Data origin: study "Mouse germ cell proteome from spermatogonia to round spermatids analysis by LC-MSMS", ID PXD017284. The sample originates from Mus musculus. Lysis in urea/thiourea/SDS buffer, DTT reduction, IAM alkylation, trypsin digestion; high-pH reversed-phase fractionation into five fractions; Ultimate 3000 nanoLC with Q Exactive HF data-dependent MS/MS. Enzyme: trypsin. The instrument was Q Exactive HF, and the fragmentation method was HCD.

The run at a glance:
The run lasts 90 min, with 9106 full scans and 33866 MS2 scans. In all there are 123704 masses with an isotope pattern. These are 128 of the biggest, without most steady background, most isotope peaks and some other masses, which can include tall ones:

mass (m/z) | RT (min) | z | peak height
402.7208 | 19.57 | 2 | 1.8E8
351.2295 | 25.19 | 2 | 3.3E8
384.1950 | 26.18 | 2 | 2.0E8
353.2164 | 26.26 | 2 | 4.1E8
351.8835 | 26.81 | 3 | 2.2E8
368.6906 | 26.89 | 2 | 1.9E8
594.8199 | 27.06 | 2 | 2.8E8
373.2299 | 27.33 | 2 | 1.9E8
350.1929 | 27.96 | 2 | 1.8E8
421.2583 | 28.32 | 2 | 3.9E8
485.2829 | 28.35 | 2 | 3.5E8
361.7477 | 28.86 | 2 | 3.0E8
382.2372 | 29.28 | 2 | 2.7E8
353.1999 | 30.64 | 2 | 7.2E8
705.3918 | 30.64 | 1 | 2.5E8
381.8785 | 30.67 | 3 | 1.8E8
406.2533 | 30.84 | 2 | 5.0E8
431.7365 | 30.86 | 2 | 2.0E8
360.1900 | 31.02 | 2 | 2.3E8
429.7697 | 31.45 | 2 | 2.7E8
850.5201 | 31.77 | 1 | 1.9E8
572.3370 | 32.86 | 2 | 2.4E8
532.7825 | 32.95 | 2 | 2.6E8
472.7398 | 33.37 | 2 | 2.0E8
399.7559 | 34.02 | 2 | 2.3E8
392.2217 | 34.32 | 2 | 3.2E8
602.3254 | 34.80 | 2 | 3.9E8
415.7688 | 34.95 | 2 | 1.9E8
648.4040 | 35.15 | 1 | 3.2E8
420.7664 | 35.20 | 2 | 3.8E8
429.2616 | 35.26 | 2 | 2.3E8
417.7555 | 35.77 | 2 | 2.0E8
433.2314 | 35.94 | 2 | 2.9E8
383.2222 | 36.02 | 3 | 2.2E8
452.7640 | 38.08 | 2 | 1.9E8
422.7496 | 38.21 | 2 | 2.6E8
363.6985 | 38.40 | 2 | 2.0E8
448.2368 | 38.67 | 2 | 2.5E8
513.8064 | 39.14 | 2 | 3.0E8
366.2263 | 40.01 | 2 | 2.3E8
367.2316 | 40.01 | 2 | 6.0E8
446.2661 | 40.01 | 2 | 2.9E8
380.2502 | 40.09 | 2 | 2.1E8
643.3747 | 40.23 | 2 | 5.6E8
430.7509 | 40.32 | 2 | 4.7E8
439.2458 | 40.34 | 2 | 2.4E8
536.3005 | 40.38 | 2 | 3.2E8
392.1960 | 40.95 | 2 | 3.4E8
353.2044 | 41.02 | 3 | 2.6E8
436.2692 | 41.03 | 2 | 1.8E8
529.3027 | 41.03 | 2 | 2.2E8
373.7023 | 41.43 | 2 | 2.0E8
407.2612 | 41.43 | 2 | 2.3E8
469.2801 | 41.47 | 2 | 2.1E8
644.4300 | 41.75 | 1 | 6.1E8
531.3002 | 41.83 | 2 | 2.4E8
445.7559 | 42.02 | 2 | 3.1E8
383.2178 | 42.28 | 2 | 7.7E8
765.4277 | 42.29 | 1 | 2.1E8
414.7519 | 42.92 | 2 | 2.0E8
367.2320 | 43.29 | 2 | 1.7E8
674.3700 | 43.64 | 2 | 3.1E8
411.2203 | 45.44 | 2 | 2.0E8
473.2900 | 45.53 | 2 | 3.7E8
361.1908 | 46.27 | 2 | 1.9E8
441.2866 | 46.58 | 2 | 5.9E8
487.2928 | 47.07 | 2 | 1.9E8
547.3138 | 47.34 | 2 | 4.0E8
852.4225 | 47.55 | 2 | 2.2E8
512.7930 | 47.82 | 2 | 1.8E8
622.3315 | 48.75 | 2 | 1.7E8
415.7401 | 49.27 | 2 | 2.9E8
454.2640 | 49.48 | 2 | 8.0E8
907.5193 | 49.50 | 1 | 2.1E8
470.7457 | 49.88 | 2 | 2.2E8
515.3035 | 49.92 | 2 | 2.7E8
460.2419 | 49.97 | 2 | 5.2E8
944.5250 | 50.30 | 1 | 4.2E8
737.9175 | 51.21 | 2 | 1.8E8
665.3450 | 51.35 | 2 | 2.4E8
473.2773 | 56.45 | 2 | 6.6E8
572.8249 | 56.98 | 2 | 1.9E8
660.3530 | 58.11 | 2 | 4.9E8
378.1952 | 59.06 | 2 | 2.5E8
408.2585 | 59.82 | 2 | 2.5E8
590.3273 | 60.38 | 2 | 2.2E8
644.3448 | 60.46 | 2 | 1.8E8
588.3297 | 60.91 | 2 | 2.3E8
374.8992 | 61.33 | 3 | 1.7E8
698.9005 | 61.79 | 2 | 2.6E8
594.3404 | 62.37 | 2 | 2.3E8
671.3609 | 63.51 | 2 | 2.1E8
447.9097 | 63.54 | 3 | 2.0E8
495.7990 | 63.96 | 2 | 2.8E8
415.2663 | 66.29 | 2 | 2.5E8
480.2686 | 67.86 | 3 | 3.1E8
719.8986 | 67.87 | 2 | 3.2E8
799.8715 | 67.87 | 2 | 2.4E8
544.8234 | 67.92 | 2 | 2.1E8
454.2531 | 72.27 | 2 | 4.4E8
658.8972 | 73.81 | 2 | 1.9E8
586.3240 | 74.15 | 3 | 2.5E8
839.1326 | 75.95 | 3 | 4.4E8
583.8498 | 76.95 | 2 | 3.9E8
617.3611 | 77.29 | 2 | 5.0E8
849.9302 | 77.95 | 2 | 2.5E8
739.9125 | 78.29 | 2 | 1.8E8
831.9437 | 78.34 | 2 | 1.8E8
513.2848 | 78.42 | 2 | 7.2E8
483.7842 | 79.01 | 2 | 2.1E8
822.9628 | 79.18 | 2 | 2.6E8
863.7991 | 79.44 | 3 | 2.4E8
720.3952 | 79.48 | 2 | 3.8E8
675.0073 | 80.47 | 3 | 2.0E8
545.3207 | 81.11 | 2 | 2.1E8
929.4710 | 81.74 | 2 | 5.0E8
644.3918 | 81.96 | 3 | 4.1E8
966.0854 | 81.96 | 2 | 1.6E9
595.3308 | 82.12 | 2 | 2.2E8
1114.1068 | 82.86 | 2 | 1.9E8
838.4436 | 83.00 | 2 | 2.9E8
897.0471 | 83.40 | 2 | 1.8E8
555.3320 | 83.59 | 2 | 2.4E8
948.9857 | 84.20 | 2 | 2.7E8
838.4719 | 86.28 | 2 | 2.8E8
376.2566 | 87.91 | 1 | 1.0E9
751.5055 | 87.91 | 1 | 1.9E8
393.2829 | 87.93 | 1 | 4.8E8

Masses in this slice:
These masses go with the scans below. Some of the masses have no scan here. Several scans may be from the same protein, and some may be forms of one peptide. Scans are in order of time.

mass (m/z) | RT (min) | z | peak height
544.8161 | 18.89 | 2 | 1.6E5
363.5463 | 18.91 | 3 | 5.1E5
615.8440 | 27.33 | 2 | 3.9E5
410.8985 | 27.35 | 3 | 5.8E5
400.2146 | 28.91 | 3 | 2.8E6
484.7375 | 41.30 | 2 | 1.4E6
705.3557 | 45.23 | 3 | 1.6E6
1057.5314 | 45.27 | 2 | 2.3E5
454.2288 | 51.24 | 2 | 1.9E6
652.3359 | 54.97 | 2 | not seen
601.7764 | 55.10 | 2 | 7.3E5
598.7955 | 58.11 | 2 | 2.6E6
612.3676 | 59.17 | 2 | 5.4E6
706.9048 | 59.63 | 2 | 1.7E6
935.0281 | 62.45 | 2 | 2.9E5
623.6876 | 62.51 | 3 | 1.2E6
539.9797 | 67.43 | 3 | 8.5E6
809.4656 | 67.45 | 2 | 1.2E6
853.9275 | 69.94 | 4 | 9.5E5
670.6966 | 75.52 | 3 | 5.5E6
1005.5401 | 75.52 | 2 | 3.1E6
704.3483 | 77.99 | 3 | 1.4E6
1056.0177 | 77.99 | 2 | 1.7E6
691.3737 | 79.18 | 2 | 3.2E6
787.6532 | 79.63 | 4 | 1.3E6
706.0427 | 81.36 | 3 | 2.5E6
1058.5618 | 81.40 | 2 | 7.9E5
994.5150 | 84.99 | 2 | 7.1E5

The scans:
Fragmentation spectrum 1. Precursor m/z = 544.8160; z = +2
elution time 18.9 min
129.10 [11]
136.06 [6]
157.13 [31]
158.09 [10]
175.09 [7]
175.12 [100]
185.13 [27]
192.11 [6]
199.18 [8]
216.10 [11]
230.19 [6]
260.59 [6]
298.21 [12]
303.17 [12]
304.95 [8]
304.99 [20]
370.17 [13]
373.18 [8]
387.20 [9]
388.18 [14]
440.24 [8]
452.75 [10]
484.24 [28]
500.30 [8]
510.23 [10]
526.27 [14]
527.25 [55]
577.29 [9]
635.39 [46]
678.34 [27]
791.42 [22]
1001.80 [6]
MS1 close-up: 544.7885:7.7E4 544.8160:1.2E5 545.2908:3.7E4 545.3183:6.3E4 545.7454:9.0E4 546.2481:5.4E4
Assigned peaks:
- y1 +R, 175.12
- y2 +Q, 303.17
- y3 +H, 440.24
- y4 +H, 577.29
- y5 +T, 678.34
- y6 +L, 791.42
- y7^2+ +L, 452.75
- b2 +AL, 185.13
- b3 +L, 298.21
- y1-NH3, 158.09
- y8-H2O^2+, 500.30
- a2, 157.13
Leading candidate: ALLLTHHQR (0.99)

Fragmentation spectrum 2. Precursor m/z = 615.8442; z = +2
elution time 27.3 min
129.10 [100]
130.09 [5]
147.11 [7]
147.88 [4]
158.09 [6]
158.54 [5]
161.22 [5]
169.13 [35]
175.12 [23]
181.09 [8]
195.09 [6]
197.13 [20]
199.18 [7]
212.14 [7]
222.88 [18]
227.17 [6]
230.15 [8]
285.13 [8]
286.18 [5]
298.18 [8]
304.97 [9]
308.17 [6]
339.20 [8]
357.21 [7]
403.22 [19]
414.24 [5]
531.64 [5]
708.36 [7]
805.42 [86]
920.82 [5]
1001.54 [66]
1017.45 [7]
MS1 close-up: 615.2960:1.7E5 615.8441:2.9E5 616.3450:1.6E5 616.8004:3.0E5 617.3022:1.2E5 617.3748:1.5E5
Assigned peaks:
- y1 +R, 175.12
- y6, 708.36
- y7 +P, 805.42
- y7^2+, 403.22
- y9 +PV, 1001.54
- b2 +KT, 230.15
- y1-NH3, 158.09
- b2-H2O, 212.14
- internal-PV-CO, 169.13
- internal-PV, 197.13
- internal-TPV, 298.18
Leading candidate: KTPVPMTTTVR (0.90)

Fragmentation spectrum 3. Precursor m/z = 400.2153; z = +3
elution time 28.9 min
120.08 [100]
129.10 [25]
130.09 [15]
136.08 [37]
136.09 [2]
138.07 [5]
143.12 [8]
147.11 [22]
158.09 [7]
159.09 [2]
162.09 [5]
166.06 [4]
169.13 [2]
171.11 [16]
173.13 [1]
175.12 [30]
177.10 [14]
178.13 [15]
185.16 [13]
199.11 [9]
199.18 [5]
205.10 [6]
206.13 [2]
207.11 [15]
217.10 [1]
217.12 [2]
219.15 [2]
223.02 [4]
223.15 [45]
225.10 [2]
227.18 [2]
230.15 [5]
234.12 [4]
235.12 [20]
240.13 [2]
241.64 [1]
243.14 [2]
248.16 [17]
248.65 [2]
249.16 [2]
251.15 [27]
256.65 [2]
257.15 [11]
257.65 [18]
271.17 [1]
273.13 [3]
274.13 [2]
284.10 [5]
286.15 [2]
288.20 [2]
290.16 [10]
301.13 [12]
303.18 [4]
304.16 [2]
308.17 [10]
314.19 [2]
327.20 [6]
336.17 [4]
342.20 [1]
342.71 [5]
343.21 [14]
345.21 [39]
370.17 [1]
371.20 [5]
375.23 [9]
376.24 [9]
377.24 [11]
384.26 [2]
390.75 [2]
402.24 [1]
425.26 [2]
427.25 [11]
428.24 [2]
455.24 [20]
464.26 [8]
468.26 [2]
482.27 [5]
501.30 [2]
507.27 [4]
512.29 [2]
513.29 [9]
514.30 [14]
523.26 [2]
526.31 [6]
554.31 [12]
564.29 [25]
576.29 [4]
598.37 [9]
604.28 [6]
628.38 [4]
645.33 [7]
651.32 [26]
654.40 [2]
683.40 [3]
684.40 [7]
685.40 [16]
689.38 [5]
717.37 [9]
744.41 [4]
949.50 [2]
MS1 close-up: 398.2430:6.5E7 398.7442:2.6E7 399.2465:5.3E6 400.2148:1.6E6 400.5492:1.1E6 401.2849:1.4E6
Assigned peaks:
- y1 +K, 147.11
- y2 +T, 248.16
- y3 +P, 345.21
- y4 +H, 482.27
- y4^2+, 241.64
- y5 +Y, 645.33
- y6 +V, 744.41
- b2 +HI, 251.15
- b3 +G, 308.17
- b4 +F, 455.24
- b5 +V, 554.31
- b6 +Y, 717.37
- y1-H2O, 129.10
- y1-NH3, 130.09
- y2-H2O, 230.15
- y3-H2O, 327.20
- y4-H2O, 464.26
- b3-H2O, 290.16
- a2, 223.15
- a4, 427.25
- a5, 526.31
- a6, 689.38
- internal-IG-CO, 143.12
- internal-IG, 171.11
- internal-GF-CO, 177.10
- internal-PT, 199.11
- internal-GF, 205.10
- internal-HP, 235.12
- internal-YH-CO, 273.13
- internal-YH, 301.13
- internal-GFV, 304.16
- internal-HPT, 336.17
- F immonium, 120.08
- Y immonium, 136.08
Leading candidate: HIGFVYHPTK (0.99)

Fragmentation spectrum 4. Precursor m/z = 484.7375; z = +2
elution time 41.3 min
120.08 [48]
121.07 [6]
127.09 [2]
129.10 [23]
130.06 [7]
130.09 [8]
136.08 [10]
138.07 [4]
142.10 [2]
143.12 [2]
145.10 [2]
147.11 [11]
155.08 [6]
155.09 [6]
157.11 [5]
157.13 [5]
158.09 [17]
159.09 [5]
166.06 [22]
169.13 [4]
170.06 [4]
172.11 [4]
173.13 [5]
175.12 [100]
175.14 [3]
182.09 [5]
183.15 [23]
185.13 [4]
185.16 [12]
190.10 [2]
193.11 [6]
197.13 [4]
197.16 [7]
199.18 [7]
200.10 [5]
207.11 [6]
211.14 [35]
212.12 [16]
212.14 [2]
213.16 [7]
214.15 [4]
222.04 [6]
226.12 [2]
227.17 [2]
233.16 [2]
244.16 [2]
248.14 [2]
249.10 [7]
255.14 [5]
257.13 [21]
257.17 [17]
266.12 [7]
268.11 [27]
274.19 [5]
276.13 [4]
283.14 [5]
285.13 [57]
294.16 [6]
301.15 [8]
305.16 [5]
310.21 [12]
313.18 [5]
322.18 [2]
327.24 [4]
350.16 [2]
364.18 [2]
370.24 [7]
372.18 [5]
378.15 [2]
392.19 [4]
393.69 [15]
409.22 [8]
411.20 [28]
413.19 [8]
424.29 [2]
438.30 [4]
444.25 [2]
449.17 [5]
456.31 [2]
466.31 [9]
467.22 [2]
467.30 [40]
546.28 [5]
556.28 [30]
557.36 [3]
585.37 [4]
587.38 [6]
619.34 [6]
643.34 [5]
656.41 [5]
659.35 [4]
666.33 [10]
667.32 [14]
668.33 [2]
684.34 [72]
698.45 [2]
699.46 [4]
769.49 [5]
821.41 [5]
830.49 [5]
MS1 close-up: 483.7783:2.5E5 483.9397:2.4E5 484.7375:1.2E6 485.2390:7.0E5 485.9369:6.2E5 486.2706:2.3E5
Assigned peaks:
- y1 +R, 175.12
- y2 +F, 322.18
- y3 +S, 409.22
- y4 +F, 556.28
- y5 +Q, 684.34
- y6 +H, 821.41
- y6^2+, 411.20
- b2 +FH, 285.13
- b3 +Q, 413.19
- y1-H2O, 157.11
- y1-NH3, 158.09
- y2-NH3, 305.16
- y3-NH3, 392.19
- y5-H2O, 666.33
- y5-NH3, 667.32
- internal-QF-CO, 248.14
- internal-HQ, 266.12
- internal-QF, 276.13
- F immonium, 120.08
Leading candidate: FHQFSFR (0.99)

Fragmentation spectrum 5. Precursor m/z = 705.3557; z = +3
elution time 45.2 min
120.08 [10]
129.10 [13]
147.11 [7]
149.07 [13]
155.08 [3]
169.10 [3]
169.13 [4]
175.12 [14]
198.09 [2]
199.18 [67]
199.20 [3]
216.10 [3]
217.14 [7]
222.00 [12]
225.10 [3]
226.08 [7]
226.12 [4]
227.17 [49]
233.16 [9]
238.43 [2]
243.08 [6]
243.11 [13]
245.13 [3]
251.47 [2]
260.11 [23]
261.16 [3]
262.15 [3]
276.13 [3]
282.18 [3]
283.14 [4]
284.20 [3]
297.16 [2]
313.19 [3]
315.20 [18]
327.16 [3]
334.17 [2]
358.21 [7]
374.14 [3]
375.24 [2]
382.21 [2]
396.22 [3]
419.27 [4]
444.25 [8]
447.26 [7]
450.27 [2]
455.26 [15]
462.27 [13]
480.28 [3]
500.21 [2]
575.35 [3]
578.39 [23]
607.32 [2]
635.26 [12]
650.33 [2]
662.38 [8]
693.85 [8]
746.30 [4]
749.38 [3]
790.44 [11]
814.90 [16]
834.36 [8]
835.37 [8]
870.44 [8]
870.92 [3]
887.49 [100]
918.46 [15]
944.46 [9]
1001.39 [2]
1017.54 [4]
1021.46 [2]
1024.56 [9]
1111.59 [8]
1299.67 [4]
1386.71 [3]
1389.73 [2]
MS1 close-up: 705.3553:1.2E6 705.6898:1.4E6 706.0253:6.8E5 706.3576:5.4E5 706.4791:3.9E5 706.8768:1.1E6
Assigned peaks:
- y1 +R, 175.12
- y2 +S, 262.15
- y3 +L, 375.24
- y4 +S, 462.27
- y5 +I, 575.35
- y6 +S, 662.38
- y8 +GA, 790.44
- y9 +P, 887.49
- y9^2+, 444.25
- y10 +H, 1024.56
- y11 +S, 1111.59
- y13 +ST, 1299.67
- y13^2+, 650.33
- y14 +S, 1386.71
- y14^2+, 693.85
- y16^2+ +NQ, 814.90
- y18^2+ +MQ, 944.46
- b2 +LL, 227.17
- b3 +M, 358.21
- b17^2+, 870.44
- y2-NH3, 245.13
- y15-NH3^2+, 749.38
- b18-NH3^2+, 918.46
- a2, 199.18
- internal-PG, 155.08
- internal-QS-H2O, 198.09
- internal-QS, 216.10
- internal-SH, 225.10
- internal-PGA, 226.12
- internal-QN, 243.11
- internal-MQ, 260.11
Leading candidate: LLMQNQSSTSHPGASISLSR (0.99)

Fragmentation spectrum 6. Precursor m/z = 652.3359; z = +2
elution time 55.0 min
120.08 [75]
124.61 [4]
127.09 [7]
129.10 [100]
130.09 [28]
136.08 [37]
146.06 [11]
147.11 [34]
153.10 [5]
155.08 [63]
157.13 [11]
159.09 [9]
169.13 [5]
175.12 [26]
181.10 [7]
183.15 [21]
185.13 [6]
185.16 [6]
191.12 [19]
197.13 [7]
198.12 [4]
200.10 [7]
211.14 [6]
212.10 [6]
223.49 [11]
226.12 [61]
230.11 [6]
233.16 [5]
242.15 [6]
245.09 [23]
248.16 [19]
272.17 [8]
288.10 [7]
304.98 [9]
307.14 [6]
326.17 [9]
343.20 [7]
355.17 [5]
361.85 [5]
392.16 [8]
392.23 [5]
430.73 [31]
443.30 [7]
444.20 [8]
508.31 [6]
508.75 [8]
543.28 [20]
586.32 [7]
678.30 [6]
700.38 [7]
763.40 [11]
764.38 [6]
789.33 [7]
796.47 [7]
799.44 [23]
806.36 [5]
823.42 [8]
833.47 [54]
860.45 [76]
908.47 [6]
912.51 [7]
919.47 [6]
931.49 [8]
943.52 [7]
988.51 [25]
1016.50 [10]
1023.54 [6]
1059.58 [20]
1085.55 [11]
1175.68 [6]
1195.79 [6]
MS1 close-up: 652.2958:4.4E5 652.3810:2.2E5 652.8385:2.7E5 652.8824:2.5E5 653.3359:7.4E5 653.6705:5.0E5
Assigned peaks:
- y1 +K, 147.11
- y7, 763.40
- y8 +P, 860.45
- y8^2+, 430.73
- y9 +A, 931.49
- y10 +G, 988.51
- y11 +P, 1085.55
- y11^2+, 543.28
- y1-H2O, 129.10
- y1-NH3, 130.09
- b4-H2O, 355.17
- a2, 191.12
- internal-PGA, 226.12
- F immonium, 120.08
Leading candidate: AFPGAPPTSSMLK (0.99)

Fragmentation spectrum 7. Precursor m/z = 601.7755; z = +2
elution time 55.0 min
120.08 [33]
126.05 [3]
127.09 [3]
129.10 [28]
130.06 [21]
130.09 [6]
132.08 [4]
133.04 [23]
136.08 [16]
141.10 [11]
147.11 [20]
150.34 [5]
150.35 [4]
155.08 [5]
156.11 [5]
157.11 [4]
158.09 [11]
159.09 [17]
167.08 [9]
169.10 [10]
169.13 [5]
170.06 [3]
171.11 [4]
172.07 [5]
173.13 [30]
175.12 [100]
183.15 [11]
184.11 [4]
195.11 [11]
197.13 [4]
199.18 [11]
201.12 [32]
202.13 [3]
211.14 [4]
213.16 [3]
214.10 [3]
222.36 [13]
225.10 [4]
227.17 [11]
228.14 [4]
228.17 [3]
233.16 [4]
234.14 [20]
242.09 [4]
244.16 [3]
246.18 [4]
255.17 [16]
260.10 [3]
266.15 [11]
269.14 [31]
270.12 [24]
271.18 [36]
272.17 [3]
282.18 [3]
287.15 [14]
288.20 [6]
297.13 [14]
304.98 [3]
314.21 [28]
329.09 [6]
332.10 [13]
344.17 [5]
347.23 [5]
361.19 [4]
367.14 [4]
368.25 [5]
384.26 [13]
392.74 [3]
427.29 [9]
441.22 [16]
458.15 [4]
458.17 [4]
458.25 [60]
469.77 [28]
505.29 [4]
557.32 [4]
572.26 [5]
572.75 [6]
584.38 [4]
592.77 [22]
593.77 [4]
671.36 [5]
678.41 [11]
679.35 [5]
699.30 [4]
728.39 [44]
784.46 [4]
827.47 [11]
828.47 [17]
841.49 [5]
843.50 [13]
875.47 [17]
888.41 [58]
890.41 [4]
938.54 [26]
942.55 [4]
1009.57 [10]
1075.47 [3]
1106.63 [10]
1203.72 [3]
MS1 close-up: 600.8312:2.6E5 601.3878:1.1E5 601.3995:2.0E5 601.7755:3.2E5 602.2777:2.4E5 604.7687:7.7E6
Assigned peaks:
- y1 +R, 175.12
- y2 +W, 361.19
- y3 +P, 458.25
- y4 +V, 557.32
- y5 +N, 671.36
- y6 +G, 728.39
- y7 +C(+57.02), 888.41
- y1-H2O, 157.11
- y1-NH3, 158.09
- y2-NH3, 344.17
- y3-NH3, 441.22
- b2-H2O, 297.13
- b3-NH3, 458.15
- a2, 287.15
- parent-H2O^2+, 592.77
- internal-C(+57.02)GN, 332.10
- C(cam) immonium, 133.04
- W immonium, 159.09
Leading candidate: QWC(+57.02)GNVPWR (0.99)

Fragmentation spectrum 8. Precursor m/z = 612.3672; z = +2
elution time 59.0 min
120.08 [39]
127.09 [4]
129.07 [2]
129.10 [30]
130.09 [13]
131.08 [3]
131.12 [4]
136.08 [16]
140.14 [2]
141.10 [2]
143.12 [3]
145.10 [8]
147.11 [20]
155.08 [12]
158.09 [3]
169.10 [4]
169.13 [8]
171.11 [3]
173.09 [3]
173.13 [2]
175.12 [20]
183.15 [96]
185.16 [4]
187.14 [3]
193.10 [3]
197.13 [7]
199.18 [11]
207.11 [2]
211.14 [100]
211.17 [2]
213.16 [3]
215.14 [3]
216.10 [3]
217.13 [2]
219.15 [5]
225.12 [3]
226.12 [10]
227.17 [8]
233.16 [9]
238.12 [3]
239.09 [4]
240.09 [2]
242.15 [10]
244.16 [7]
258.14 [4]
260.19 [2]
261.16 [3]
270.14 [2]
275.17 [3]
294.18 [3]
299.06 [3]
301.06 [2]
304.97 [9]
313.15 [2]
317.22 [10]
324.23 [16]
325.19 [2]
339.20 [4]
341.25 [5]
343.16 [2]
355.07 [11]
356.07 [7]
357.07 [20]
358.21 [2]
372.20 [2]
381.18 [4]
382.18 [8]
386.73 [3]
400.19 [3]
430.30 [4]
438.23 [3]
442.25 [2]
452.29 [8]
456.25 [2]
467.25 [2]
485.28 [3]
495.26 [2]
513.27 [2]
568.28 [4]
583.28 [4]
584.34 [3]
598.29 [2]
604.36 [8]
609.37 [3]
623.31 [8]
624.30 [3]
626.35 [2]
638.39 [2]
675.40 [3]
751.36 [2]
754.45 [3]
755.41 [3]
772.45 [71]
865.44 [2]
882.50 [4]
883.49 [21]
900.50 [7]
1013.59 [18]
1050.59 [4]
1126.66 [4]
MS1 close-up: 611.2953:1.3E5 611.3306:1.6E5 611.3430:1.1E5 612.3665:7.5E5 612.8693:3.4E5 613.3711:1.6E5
Assigned peaks:
- y1 +K, 147.11
- y2 +L, 260.19
- y3 +G, 317.22
- y4 +L, 430.30
- y6 +SS, 604.36
- y7 +A, 675.40
- y8 +P, 772.45
- y8^2+, 386.73
- y10 +IQ, 1013.59
- b2 +PL, 211.14
- b3 +I, 324.23
- b4 +Q, 452.29
- y1-H2O, 129.10
- y1-NH3, 130.09
- y8-H2O, 754.45
- y9-H2O, 882.50
- y9-NH3, 883.49
- a2, 183.15
- internal-PA-CO, 141.10
- internal-LG-CO, 143.12
- internal-PA, 169.10
- internal-LG, 171.11
- internal-LI-CO, 199.18
- internal-QP, 226.12
- internal-LI, 227.17
- internal-IQ, 242.15
- internal-SLG, 258.14
- internal-IQP, 339.20
Leading candidate: PLIQPASSLGLK (0.99)

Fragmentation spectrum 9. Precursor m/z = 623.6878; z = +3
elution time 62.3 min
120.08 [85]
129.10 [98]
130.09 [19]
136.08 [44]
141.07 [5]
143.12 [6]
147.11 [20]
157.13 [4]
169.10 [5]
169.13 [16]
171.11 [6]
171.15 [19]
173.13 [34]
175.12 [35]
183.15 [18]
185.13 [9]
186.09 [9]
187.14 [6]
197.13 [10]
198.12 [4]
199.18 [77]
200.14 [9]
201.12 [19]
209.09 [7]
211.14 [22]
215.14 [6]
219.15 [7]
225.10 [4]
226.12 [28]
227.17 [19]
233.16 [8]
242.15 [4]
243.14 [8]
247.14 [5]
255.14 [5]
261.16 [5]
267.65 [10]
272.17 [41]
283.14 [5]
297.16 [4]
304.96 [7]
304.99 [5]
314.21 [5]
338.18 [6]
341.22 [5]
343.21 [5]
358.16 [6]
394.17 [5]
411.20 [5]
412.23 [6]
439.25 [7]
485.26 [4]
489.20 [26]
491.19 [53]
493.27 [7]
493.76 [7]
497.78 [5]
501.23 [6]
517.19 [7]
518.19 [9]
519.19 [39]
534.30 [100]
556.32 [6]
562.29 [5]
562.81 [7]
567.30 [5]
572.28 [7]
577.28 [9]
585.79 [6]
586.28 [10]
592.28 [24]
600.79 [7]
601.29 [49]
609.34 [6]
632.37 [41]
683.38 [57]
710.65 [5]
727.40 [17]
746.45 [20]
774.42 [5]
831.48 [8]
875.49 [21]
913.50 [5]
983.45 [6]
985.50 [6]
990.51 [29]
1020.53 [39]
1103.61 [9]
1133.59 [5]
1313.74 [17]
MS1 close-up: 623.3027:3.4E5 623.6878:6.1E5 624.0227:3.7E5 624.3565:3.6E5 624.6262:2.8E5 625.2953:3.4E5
Assigned peaks:
- y1 +R, 175.12
- y2 +Y, 338.18
- y4 +PV, 534.30
- y4^2+, 267.65
- y6 +IV, 746.45
- y7 +E, 875.49
- y8 +D, 990.51
- y9 +L, 1103.61
- y11 +PL, 1313.74
- b2 +KN, 243.14
- b5 +ANK, 556.32
- b9^2+, 497.78
- b2-NH3, 226.12
- b3-NH3, 297.16
- b4-NH3, 411.20
- internal-LDE, 358.16
- Y immonium, 136.08
Leading candidate: KNANKPLLDEIVPVYR (0.99)

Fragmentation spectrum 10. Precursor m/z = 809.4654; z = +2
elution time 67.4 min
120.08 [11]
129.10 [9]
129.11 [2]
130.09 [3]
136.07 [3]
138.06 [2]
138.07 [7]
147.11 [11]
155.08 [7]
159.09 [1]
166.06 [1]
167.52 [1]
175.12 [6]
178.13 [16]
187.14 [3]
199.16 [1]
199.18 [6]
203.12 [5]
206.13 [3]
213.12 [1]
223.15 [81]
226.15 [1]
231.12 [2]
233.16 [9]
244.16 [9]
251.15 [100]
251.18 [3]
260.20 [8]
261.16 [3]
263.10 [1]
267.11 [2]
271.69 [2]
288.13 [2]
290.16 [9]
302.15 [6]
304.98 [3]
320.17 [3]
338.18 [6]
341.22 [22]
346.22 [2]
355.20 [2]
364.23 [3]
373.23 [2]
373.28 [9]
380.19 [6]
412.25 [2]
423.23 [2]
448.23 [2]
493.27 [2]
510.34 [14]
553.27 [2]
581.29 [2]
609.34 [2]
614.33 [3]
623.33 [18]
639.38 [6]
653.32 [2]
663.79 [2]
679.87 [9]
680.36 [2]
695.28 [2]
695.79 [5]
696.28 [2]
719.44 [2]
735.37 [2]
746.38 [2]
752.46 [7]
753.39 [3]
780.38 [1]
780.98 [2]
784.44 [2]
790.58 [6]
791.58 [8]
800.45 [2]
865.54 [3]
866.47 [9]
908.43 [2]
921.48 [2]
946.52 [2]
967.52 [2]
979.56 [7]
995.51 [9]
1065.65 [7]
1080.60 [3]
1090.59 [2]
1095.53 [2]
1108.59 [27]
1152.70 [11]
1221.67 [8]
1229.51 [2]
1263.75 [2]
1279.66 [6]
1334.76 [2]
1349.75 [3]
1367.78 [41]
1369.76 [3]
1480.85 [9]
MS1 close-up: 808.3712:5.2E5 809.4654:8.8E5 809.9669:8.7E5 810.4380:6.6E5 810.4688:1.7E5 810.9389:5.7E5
Assigned peaks:
- y1 +K, 147.11
- y2 +L, 260.20
- y3 +L, 373.28
- y4 +H, 510.34
- y5 +E, 639.38
- y6 +L, 752.46
- y7 +L, 865.54
- y9 +SL, 1065.65
- y10 +S, 1152.70
- y12 +SQ, 1367.78
- y13 +L, 1480.85
- b2 +HL, 251.15
- b3 +S, 338.18
- b5 +QS, 553.27
- b7 +SL, 753.39
- b8 +L, 866.47
- b9 +L, 979.56
- b10 +E, 1108.59
- b11^2+ +H, 623.33
- b12^2+ +L, 679.87
- y1-H2O, 129.10
- y1-NH3, 130.09
- b3-H2O, 320.17
- b4-H2O, 448.23
- b7-H2O, 735.37
- b10-H2O, 1090.59
- b11-H2O^2+, 614.33
- a2, 223.15
- a10, 1080.60
- parent-H2O^2+, 800.45
- internal-EH, 267.11
- internal-HLL, 364.23
- internal-LEH, 380.19
Leading candidate: HLSQSSLLLEHLLK (0.99)

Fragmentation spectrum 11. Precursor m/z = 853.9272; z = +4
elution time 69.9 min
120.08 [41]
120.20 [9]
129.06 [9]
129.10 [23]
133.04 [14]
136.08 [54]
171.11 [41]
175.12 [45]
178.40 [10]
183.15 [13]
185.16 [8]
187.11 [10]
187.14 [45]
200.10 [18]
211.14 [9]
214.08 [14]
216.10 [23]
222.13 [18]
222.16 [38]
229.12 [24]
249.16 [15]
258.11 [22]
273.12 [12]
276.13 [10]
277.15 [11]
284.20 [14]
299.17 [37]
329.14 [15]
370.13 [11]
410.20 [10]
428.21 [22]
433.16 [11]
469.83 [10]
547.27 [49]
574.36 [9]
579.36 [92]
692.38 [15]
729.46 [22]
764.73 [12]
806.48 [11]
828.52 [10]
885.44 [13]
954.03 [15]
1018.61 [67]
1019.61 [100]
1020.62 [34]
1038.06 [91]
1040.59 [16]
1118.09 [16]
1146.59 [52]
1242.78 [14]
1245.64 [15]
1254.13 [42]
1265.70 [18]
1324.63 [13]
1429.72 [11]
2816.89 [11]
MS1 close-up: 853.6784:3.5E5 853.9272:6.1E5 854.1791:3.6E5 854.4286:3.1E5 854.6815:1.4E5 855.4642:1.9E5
Assigned peaks:
- y1 +R, 175.12
- y6, 729.46
- y7 +V, 828.52
- y17^2+, 954.03
- y19^2+ +PA, 1038.06
- y19^3+, 692.38
- y20^2+ +C(+57.02), 1118.09
- y21^2+ +G, 1146.59
- y21^3+, 764.73
- y23^2+ +SQ, 1254.13
- b2 +VA, 171.11
- b3 +Q, 299.17
- b4 +E, 428.21
- y10-H2O^2+, 574.36
- y23-NH3^2+, 1245.64
- b4-H2O, 410.20
- internal-AAD, 258.11
- internal-SQG, 273.12
- internal-AQE, 329.14
- F immonium, 120.08
- C(cam) immonium, 133.04
Leading candidate: VAQEFGSSVSQGC(+57.02)PAADSQRPSTVHVLSQLLR isolated at M+1 (0.90)

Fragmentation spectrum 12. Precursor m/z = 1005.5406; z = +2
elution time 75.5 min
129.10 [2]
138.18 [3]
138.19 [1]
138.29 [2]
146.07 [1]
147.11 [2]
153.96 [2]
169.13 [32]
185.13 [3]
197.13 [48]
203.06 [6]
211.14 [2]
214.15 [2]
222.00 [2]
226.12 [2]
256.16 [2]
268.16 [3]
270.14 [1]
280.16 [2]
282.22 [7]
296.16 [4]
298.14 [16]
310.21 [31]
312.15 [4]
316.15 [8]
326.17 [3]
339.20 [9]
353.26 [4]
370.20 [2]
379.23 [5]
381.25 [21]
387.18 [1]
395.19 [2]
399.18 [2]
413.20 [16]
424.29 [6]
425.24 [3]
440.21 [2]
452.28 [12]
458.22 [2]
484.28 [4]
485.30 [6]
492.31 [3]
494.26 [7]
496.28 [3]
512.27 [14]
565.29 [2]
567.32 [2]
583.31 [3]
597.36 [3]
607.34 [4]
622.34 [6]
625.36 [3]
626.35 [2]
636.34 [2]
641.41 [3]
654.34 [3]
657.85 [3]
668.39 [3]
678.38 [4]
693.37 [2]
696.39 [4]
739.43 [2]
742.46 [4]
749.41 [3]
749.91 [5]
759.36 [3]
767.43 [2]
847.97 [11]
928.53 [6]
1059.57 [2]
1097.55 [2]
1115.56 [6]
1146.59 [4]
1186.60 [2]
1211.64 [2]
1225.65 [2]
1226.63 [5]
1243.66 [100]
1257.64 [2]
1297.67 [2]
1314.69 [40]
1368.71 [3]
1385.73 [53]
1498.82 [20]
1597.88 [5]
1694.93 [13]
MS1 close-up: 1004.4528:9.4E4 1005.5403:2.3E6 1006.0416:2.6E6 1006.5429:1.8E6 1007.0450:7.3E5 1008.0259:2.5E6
Assigned peaks:
- y1 +K, 147.11
- y4 +PQI, 485.30
- y5 +R, 641.41
- y6 +T, 742.46
- y7 +W, 928.53
- y8 +M, 1059.57
- y9 +S, 1146.59
- y10 +P, 1243.66
- y10^2+, 622.34
- y11 +A, 1314.69
- y11^2+, 657.85
- y12 +A, 1385.73
- y12^2+, 693.37
- y13 +I, 1498.82
- y13^2+, 749.91
- y14 +V, 1597.88
- y15 +P, 1694.93
- y15^2+, 847.97
- b2 +DS, 203.06
- b3 +L, 316.15
- b4 +P, 413.20
- b5 +V, 512.27
- b6 +I, 625.36
- b7 +A, 696.39
- b8 +A, 767.43
- y1-H2O, 129.10
- y9-NH3^2+, 565.29
- y10-H2O, 1225.65
- y10-NH3, 1226.63
- y11-NH3, 1297.67
- y12-NH3, 1368.71
- b3-H2O, 298.14
- b4-H2O, 395.19
- b5-H2O, 494.26
- b6-H2O, 607.34
- b7-H2O, 678.38
- b8-H2O, 749.41
- a5, 484.28
- a7, 668.39
- a8, 739.43
- internal-PV-CO, 169.13
- internal-IA, 185.13
- internal-PV, 197.13
- internal-LP, 211.14
- internal-PQ, 226.12
- internal-IAA, 256.16
- internal-LPV, 310.21
- internal-PQI, 339.20
- internal-PVIA, 381.25
- internal-PVIAA, 452.28
- internal-PSMWTR, 759.36
Leading candidate: DSLPVIAAPSMWTRPQIK (0.99)

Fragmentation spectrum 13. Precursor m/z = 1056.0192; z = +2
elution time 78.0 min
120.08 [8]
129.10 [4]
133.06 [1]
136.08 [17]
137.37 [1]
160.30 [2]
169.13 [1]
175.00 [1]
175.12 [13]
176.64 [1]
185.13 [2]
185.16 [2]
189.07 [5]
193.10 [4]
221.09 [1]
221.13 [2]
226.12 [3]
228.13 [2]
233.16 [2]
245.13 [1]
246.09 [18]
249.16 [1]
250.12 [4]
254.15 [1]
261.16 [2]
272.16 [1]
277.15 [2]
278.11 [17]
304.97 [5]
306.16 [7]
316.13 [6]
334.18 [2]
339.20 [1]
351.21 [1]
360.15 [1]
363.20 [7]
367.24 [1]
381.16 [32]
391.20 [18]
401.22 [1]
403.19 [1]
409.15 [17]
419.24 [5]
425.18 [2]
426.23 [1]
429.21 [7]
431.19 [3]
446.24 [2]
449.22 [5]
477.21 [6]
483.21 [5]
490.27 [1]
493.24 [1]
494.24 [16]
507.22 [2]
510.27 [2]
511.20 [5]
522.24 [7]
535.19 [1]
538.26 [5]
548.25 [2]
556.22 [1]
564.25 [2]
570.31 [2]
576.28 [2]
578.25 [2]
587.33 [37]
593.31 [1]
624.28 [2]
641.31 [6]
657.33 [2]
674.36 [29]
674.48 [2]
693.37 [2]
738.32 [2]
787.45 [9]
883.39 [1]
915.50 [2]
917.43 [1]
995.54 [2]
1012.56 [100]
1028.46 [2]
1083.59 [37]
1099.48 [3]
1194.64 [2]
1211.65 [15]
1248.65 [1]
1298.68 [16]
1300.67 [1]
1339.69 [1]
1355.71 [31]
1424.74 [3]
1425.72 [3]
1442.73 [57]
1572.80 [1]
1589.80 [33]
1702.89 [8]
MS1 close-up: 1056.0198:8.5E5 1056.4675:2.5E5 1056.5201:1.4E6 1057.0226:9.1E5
Assigned peaks:
- y1 +R, 175.12
- y2 +M, 306.16
- y3 +L, 419.24
- y5 +PA, 587.33
- y6 +S, 674.36
- y7 +L, 787.45
- y8 +Q, 915.50
- y9 +P, 1012.56
- y10 +A, 1083.59
- y11 +Q, 1211.65
- y12 +S, 1298.68
- y13 +G, 1355.71
- y14 +S, 1442.73
- y15 +F, 1589.80
- y16 +L, 1702.89
- b2 +MG, 189.07
- b3 +G, 246.09
- b4 +Y, 409.15
- b5 +L, 522.24
- b11, 1099.48
- y5-NH3, 570.31
- y6-NH3, 657.33
- y9-NH3, 995.54
- y14-H2O, 1424.74
- y14-NH3, 1425.72
- b7-H2O, 738.32
- a4, 381.16
- a5, 494.24
- internal-AL, 185.13
- internal-GY-CO, 193.10
- internal-GY, 221.09
- internal-PQ, 226.12
- internal-LF-CO, 233.16
- internal-LM, 245.13
- internal-YL-CO, 249.16
- internal-LF, 261.16
- internal-YL, 277.15
- internal-GGY, 278.11
- internal-GYL, 334.18
- internal-PQL, 339.20
- internal-SGSQ, 360.15
- internal-GGYL, 391.20
- internal-PQLS, 426.23
- F immonium, 120.08
- Y immonium, 136.08
Leading candidate: MGGYLFSGSQAPQLSPALMR (0.99)

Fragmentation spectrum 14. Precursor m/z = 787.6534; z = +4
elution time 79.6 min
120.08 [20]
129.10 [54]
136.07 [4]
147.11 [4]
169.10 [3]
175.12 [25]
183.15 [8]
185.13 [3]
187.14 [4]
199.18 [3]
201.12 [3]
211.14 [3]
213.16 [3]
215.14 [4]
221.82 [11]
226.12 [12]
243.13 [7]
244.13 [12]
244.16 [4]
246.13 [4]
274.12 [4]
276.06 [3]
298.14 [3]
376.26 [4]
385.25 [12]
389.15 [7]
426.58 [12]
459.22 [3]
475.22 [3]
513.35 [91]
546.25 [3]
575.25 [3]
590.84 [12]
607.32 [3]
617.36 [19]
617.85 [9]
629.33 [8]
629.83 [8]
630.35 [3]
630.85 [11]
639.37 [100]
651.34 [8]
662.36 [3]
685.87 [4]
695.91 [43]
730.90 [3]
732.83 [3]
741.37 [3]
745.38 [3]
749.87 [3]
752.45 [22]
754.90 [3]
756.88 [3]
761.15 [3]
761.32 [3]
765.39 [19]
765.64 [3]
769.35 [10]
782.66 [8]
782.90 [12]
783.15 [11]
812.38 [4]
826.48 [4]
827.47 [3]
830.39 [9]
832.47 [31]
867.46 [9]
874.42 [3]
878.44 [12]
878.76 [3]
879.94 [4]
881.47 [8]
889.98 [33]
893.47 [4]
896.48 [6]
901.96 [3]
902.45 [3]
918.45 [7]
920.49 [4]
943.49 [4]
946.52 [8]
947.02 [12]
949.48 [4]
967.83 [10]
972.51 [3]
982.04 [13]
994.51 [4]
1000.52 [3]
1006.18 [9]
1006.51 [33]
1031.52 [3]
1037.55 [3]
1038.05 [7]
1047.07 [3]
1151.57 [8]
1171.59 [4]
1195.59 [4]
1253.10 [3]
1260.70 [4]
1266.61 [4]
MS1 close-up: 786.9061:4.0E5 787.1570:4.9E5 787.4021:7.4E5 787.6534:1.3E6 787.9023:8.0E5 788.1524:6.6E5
Assigned peaks: -
Leading candidate: unidentified

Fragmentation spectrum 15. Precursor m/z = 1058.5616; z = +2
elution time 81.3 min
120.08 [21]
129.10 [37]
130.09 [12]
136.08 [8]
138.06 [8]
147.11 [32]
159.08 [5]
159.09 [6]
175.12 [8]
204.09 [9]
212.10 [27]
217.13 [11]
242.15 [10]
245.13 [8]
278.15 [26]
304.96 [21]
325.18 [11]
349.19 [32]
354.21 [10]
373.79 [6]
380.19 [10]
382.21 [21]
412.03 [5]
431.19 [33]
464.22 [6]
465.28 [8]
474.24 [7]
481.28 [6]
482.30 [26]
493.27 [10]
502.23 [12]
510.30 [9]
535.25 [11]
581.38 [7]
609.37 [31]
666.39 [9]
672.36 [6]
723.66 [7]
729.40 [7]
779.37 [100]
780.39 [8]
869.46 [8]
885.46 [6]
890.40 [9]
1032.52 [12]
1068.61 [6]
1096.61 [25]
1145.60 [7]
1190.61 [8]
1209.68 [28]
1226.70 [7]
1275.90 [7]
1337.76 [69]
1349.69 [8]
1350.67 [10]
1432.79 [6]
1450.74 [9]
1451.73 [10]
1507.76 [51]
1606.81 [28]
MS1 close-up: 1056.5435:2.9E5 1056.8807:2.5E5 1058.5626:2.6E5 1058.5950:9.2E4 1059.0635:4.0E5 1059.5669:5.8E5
Assigned peaks:
- y1 +K, 147.11
- y2 +M, 278.15
- y3 +A, 349.19
- y4 +D, 464.22
- y5 +A, 535.25
- y7 +PF, 779.37
- y11, 1190.61
- y13 +PY, 1450.74
- y14 +G, 1507.76
- y15 +V, 1606.81
- b5, 510.30
- b6 +V, 609.37
- b7 +G, 666.39
- b11, 1096.61
- b12 +L, 1209.68
- b13 +Q, 1337.76
- y1-H2O, 129.10
- y1-NH3, 130.09
- y8-NH3, 890.40
- b4-NH3, 380.19
- b5-NH3, 493.27
- a5, 482.30
- a6, 581.38
- internal-PN, 212.10
- internal-PF-CO, 217.13
- internal-LQ, 242.15
- internal-PF, 245.13
- internal-PNI, 325.18
- internal-GPNI, 382.21
- internal-PFAD, 431.19
- internal-PNIVG, 481.28
- internal-PFADA, 502.23
- F immonium, 120.08
- Y immonium, 136.08
Leading candidate: KGPNIVGPYGILQPFADAMK (0.99)

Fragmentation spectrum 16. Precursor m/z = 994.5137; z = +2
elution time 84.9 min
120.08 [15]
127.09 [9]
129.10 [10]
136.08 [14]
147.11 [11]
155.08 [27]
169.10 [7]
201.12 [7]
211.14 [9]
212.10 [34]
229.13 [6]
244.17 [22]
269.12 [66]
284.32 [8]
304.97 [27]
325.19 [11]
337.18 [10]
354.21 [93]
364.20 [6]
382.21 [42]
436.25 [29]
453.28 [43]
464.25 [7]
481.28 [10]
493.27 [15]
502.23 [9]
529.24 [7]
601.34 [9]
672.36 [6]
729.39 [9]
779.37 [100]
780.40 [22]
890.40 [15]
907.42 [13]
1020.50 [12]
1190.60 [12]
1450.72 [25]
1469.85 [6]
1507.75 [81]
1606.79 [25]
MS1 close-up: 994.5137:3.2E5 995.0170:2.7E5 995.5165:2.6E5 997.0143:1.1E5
Relative to scan 15, the neutral mass is about 128.10 Da lighter. Shared peaks include that scan's y1, y7, y13 and y14. Shifted by that mass: scan 15's b5 to 382.21 (b4 here), b6 to 481.28 (b5 here).
Assigned peaks:
- y1 +K, 147.11
- y7, 779.37
- y8 +Q, 907.42
- y13, 1450.72
- y14 +G, 1507.75
- b2 +GP, 155.08
- b3 +N, 269.12
- b4 +I, 382.21
- b5 +V, 481.28
- y1-H2O, 129.10
- y8-NH3, 890.40
- b4-H2O, 364.20
- b5-NH3, 464.25
- b8-H2O, 780.40
- a2, 127.09
- a4, 354.21
- a5, 453.28
- internal-PN, 212.10
- internal-PNI, 325.19
- internal-PFADA, 502.23
- internal-PYGILQ, 672.36
- F immonium, 120.08
- Y immonium, 136.08
Leading candidate: GPNIVGPYGILQPFADAMK (0.99)

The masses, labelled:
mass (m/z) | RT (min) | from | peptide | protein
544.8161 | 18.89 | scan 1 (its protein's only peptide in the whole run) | ALLLTHHQR | Zscan26 (rests on one peptide)
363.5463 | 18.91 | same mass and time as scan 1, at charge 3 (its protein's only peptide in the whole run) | ALLLTHHQR | Zscan26 (rests on one peptide)
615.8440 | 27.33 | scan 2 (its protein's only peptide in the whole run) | KTPVPMTTTVR | Znf260 (rests on one peptide)
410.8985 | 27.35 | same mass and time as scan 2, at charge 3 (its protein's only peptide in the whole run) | KTPVPMTTTVR | Znf260 (rests on one peptide)
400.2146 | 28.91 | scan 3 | HIGFVYHPTK | Arhgap5
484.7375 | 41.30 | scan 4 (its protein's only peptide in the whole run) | FHQFSFR | Raver2 (rests on one peptide)
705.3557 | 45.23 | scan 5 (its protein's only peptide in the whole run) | LLMQNQSSTSHPGASISLSR | Inip (rests on one peptide)
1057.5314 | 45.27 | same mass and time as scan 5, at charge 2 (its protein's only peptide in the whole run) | LLMQNQSSTSHPGASISLSR | Inip (rests on one peptide)
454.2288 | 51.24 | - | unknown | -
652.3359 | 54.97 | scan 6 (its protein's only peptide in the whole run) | AFPGAPPTSSMLK | Jund (rests on one peptide)
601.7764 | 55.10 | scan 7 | QWC(+57.02)GNVPWR | Ttf2
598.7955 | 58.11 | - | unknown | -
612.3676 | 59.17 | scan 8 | PLIQPASSLGLK | Ttf2
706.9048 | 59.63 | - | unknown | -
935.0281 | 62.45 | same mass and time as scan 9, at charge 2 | KNANKPLLDEIVPVYR | Acbd3
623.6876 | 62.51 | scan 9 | KNANKPLLDEIVPVYR | Acbd3
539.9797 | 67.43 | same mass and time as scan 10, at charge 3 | HLSQSSLLLEHLLK | Tmem214
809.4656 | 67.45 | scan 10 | HLSQSSLLLEHLLK | Tmem214
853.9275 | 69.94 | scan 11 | VAQEFGSSVSQGC(+57.02)PAADSQRPSTVHVLSQLLR isolated at M+1 | Ttf2
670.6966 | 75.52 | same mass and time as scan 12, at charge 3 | DSLPVIAAPSMWTRPQIK | Acbd3
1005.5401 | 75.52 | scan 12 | DSLPVIAAPSMWTRPQIK | Acbd3
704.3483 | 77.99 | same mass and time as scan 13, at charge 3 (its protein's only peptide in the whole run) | MGGYLFSGSQAPQLSPALMR | Fbxl12 (rests on one peptide)
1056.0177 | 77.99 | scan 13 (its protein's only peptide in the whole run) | MGGYLFSGSQAPQLSPALMR | Fbxl12 (rests on one peptide)
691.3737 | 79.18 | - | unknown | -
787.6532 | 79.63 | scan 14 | unknown | -
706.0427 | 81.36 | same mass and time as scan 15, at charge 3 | KGPNIVGPYGILQPFADAMK | Mtnd1
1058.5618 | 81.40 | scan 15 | KGPNIVGPYGILQPFADAMK | Mtnd1
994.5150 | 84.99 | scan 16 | GPNIVGPYGILQPFADAMK | Mtnd1

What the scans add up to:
- Scans 7, 8 and 11: 3 peptides of Transcription termination factor 2 (Ttf2, Q5NC05). These scans cover residues 87-95, 474-485 and 867-898 of its 1138 residues.
- Scans 9 and 12: 2 peptides of Golgi resident protein GCP60 (Acbd3, Q8BMP6). These scans cover residues 361-378 and 466-481 of its 525 residues.
- Scans 15 and 16: 2 peptides of NADH-ubiquinone oxidoreductase chain 1 (Mtnd1, P03888). These scans cover residues 35-54 of its 318 residues.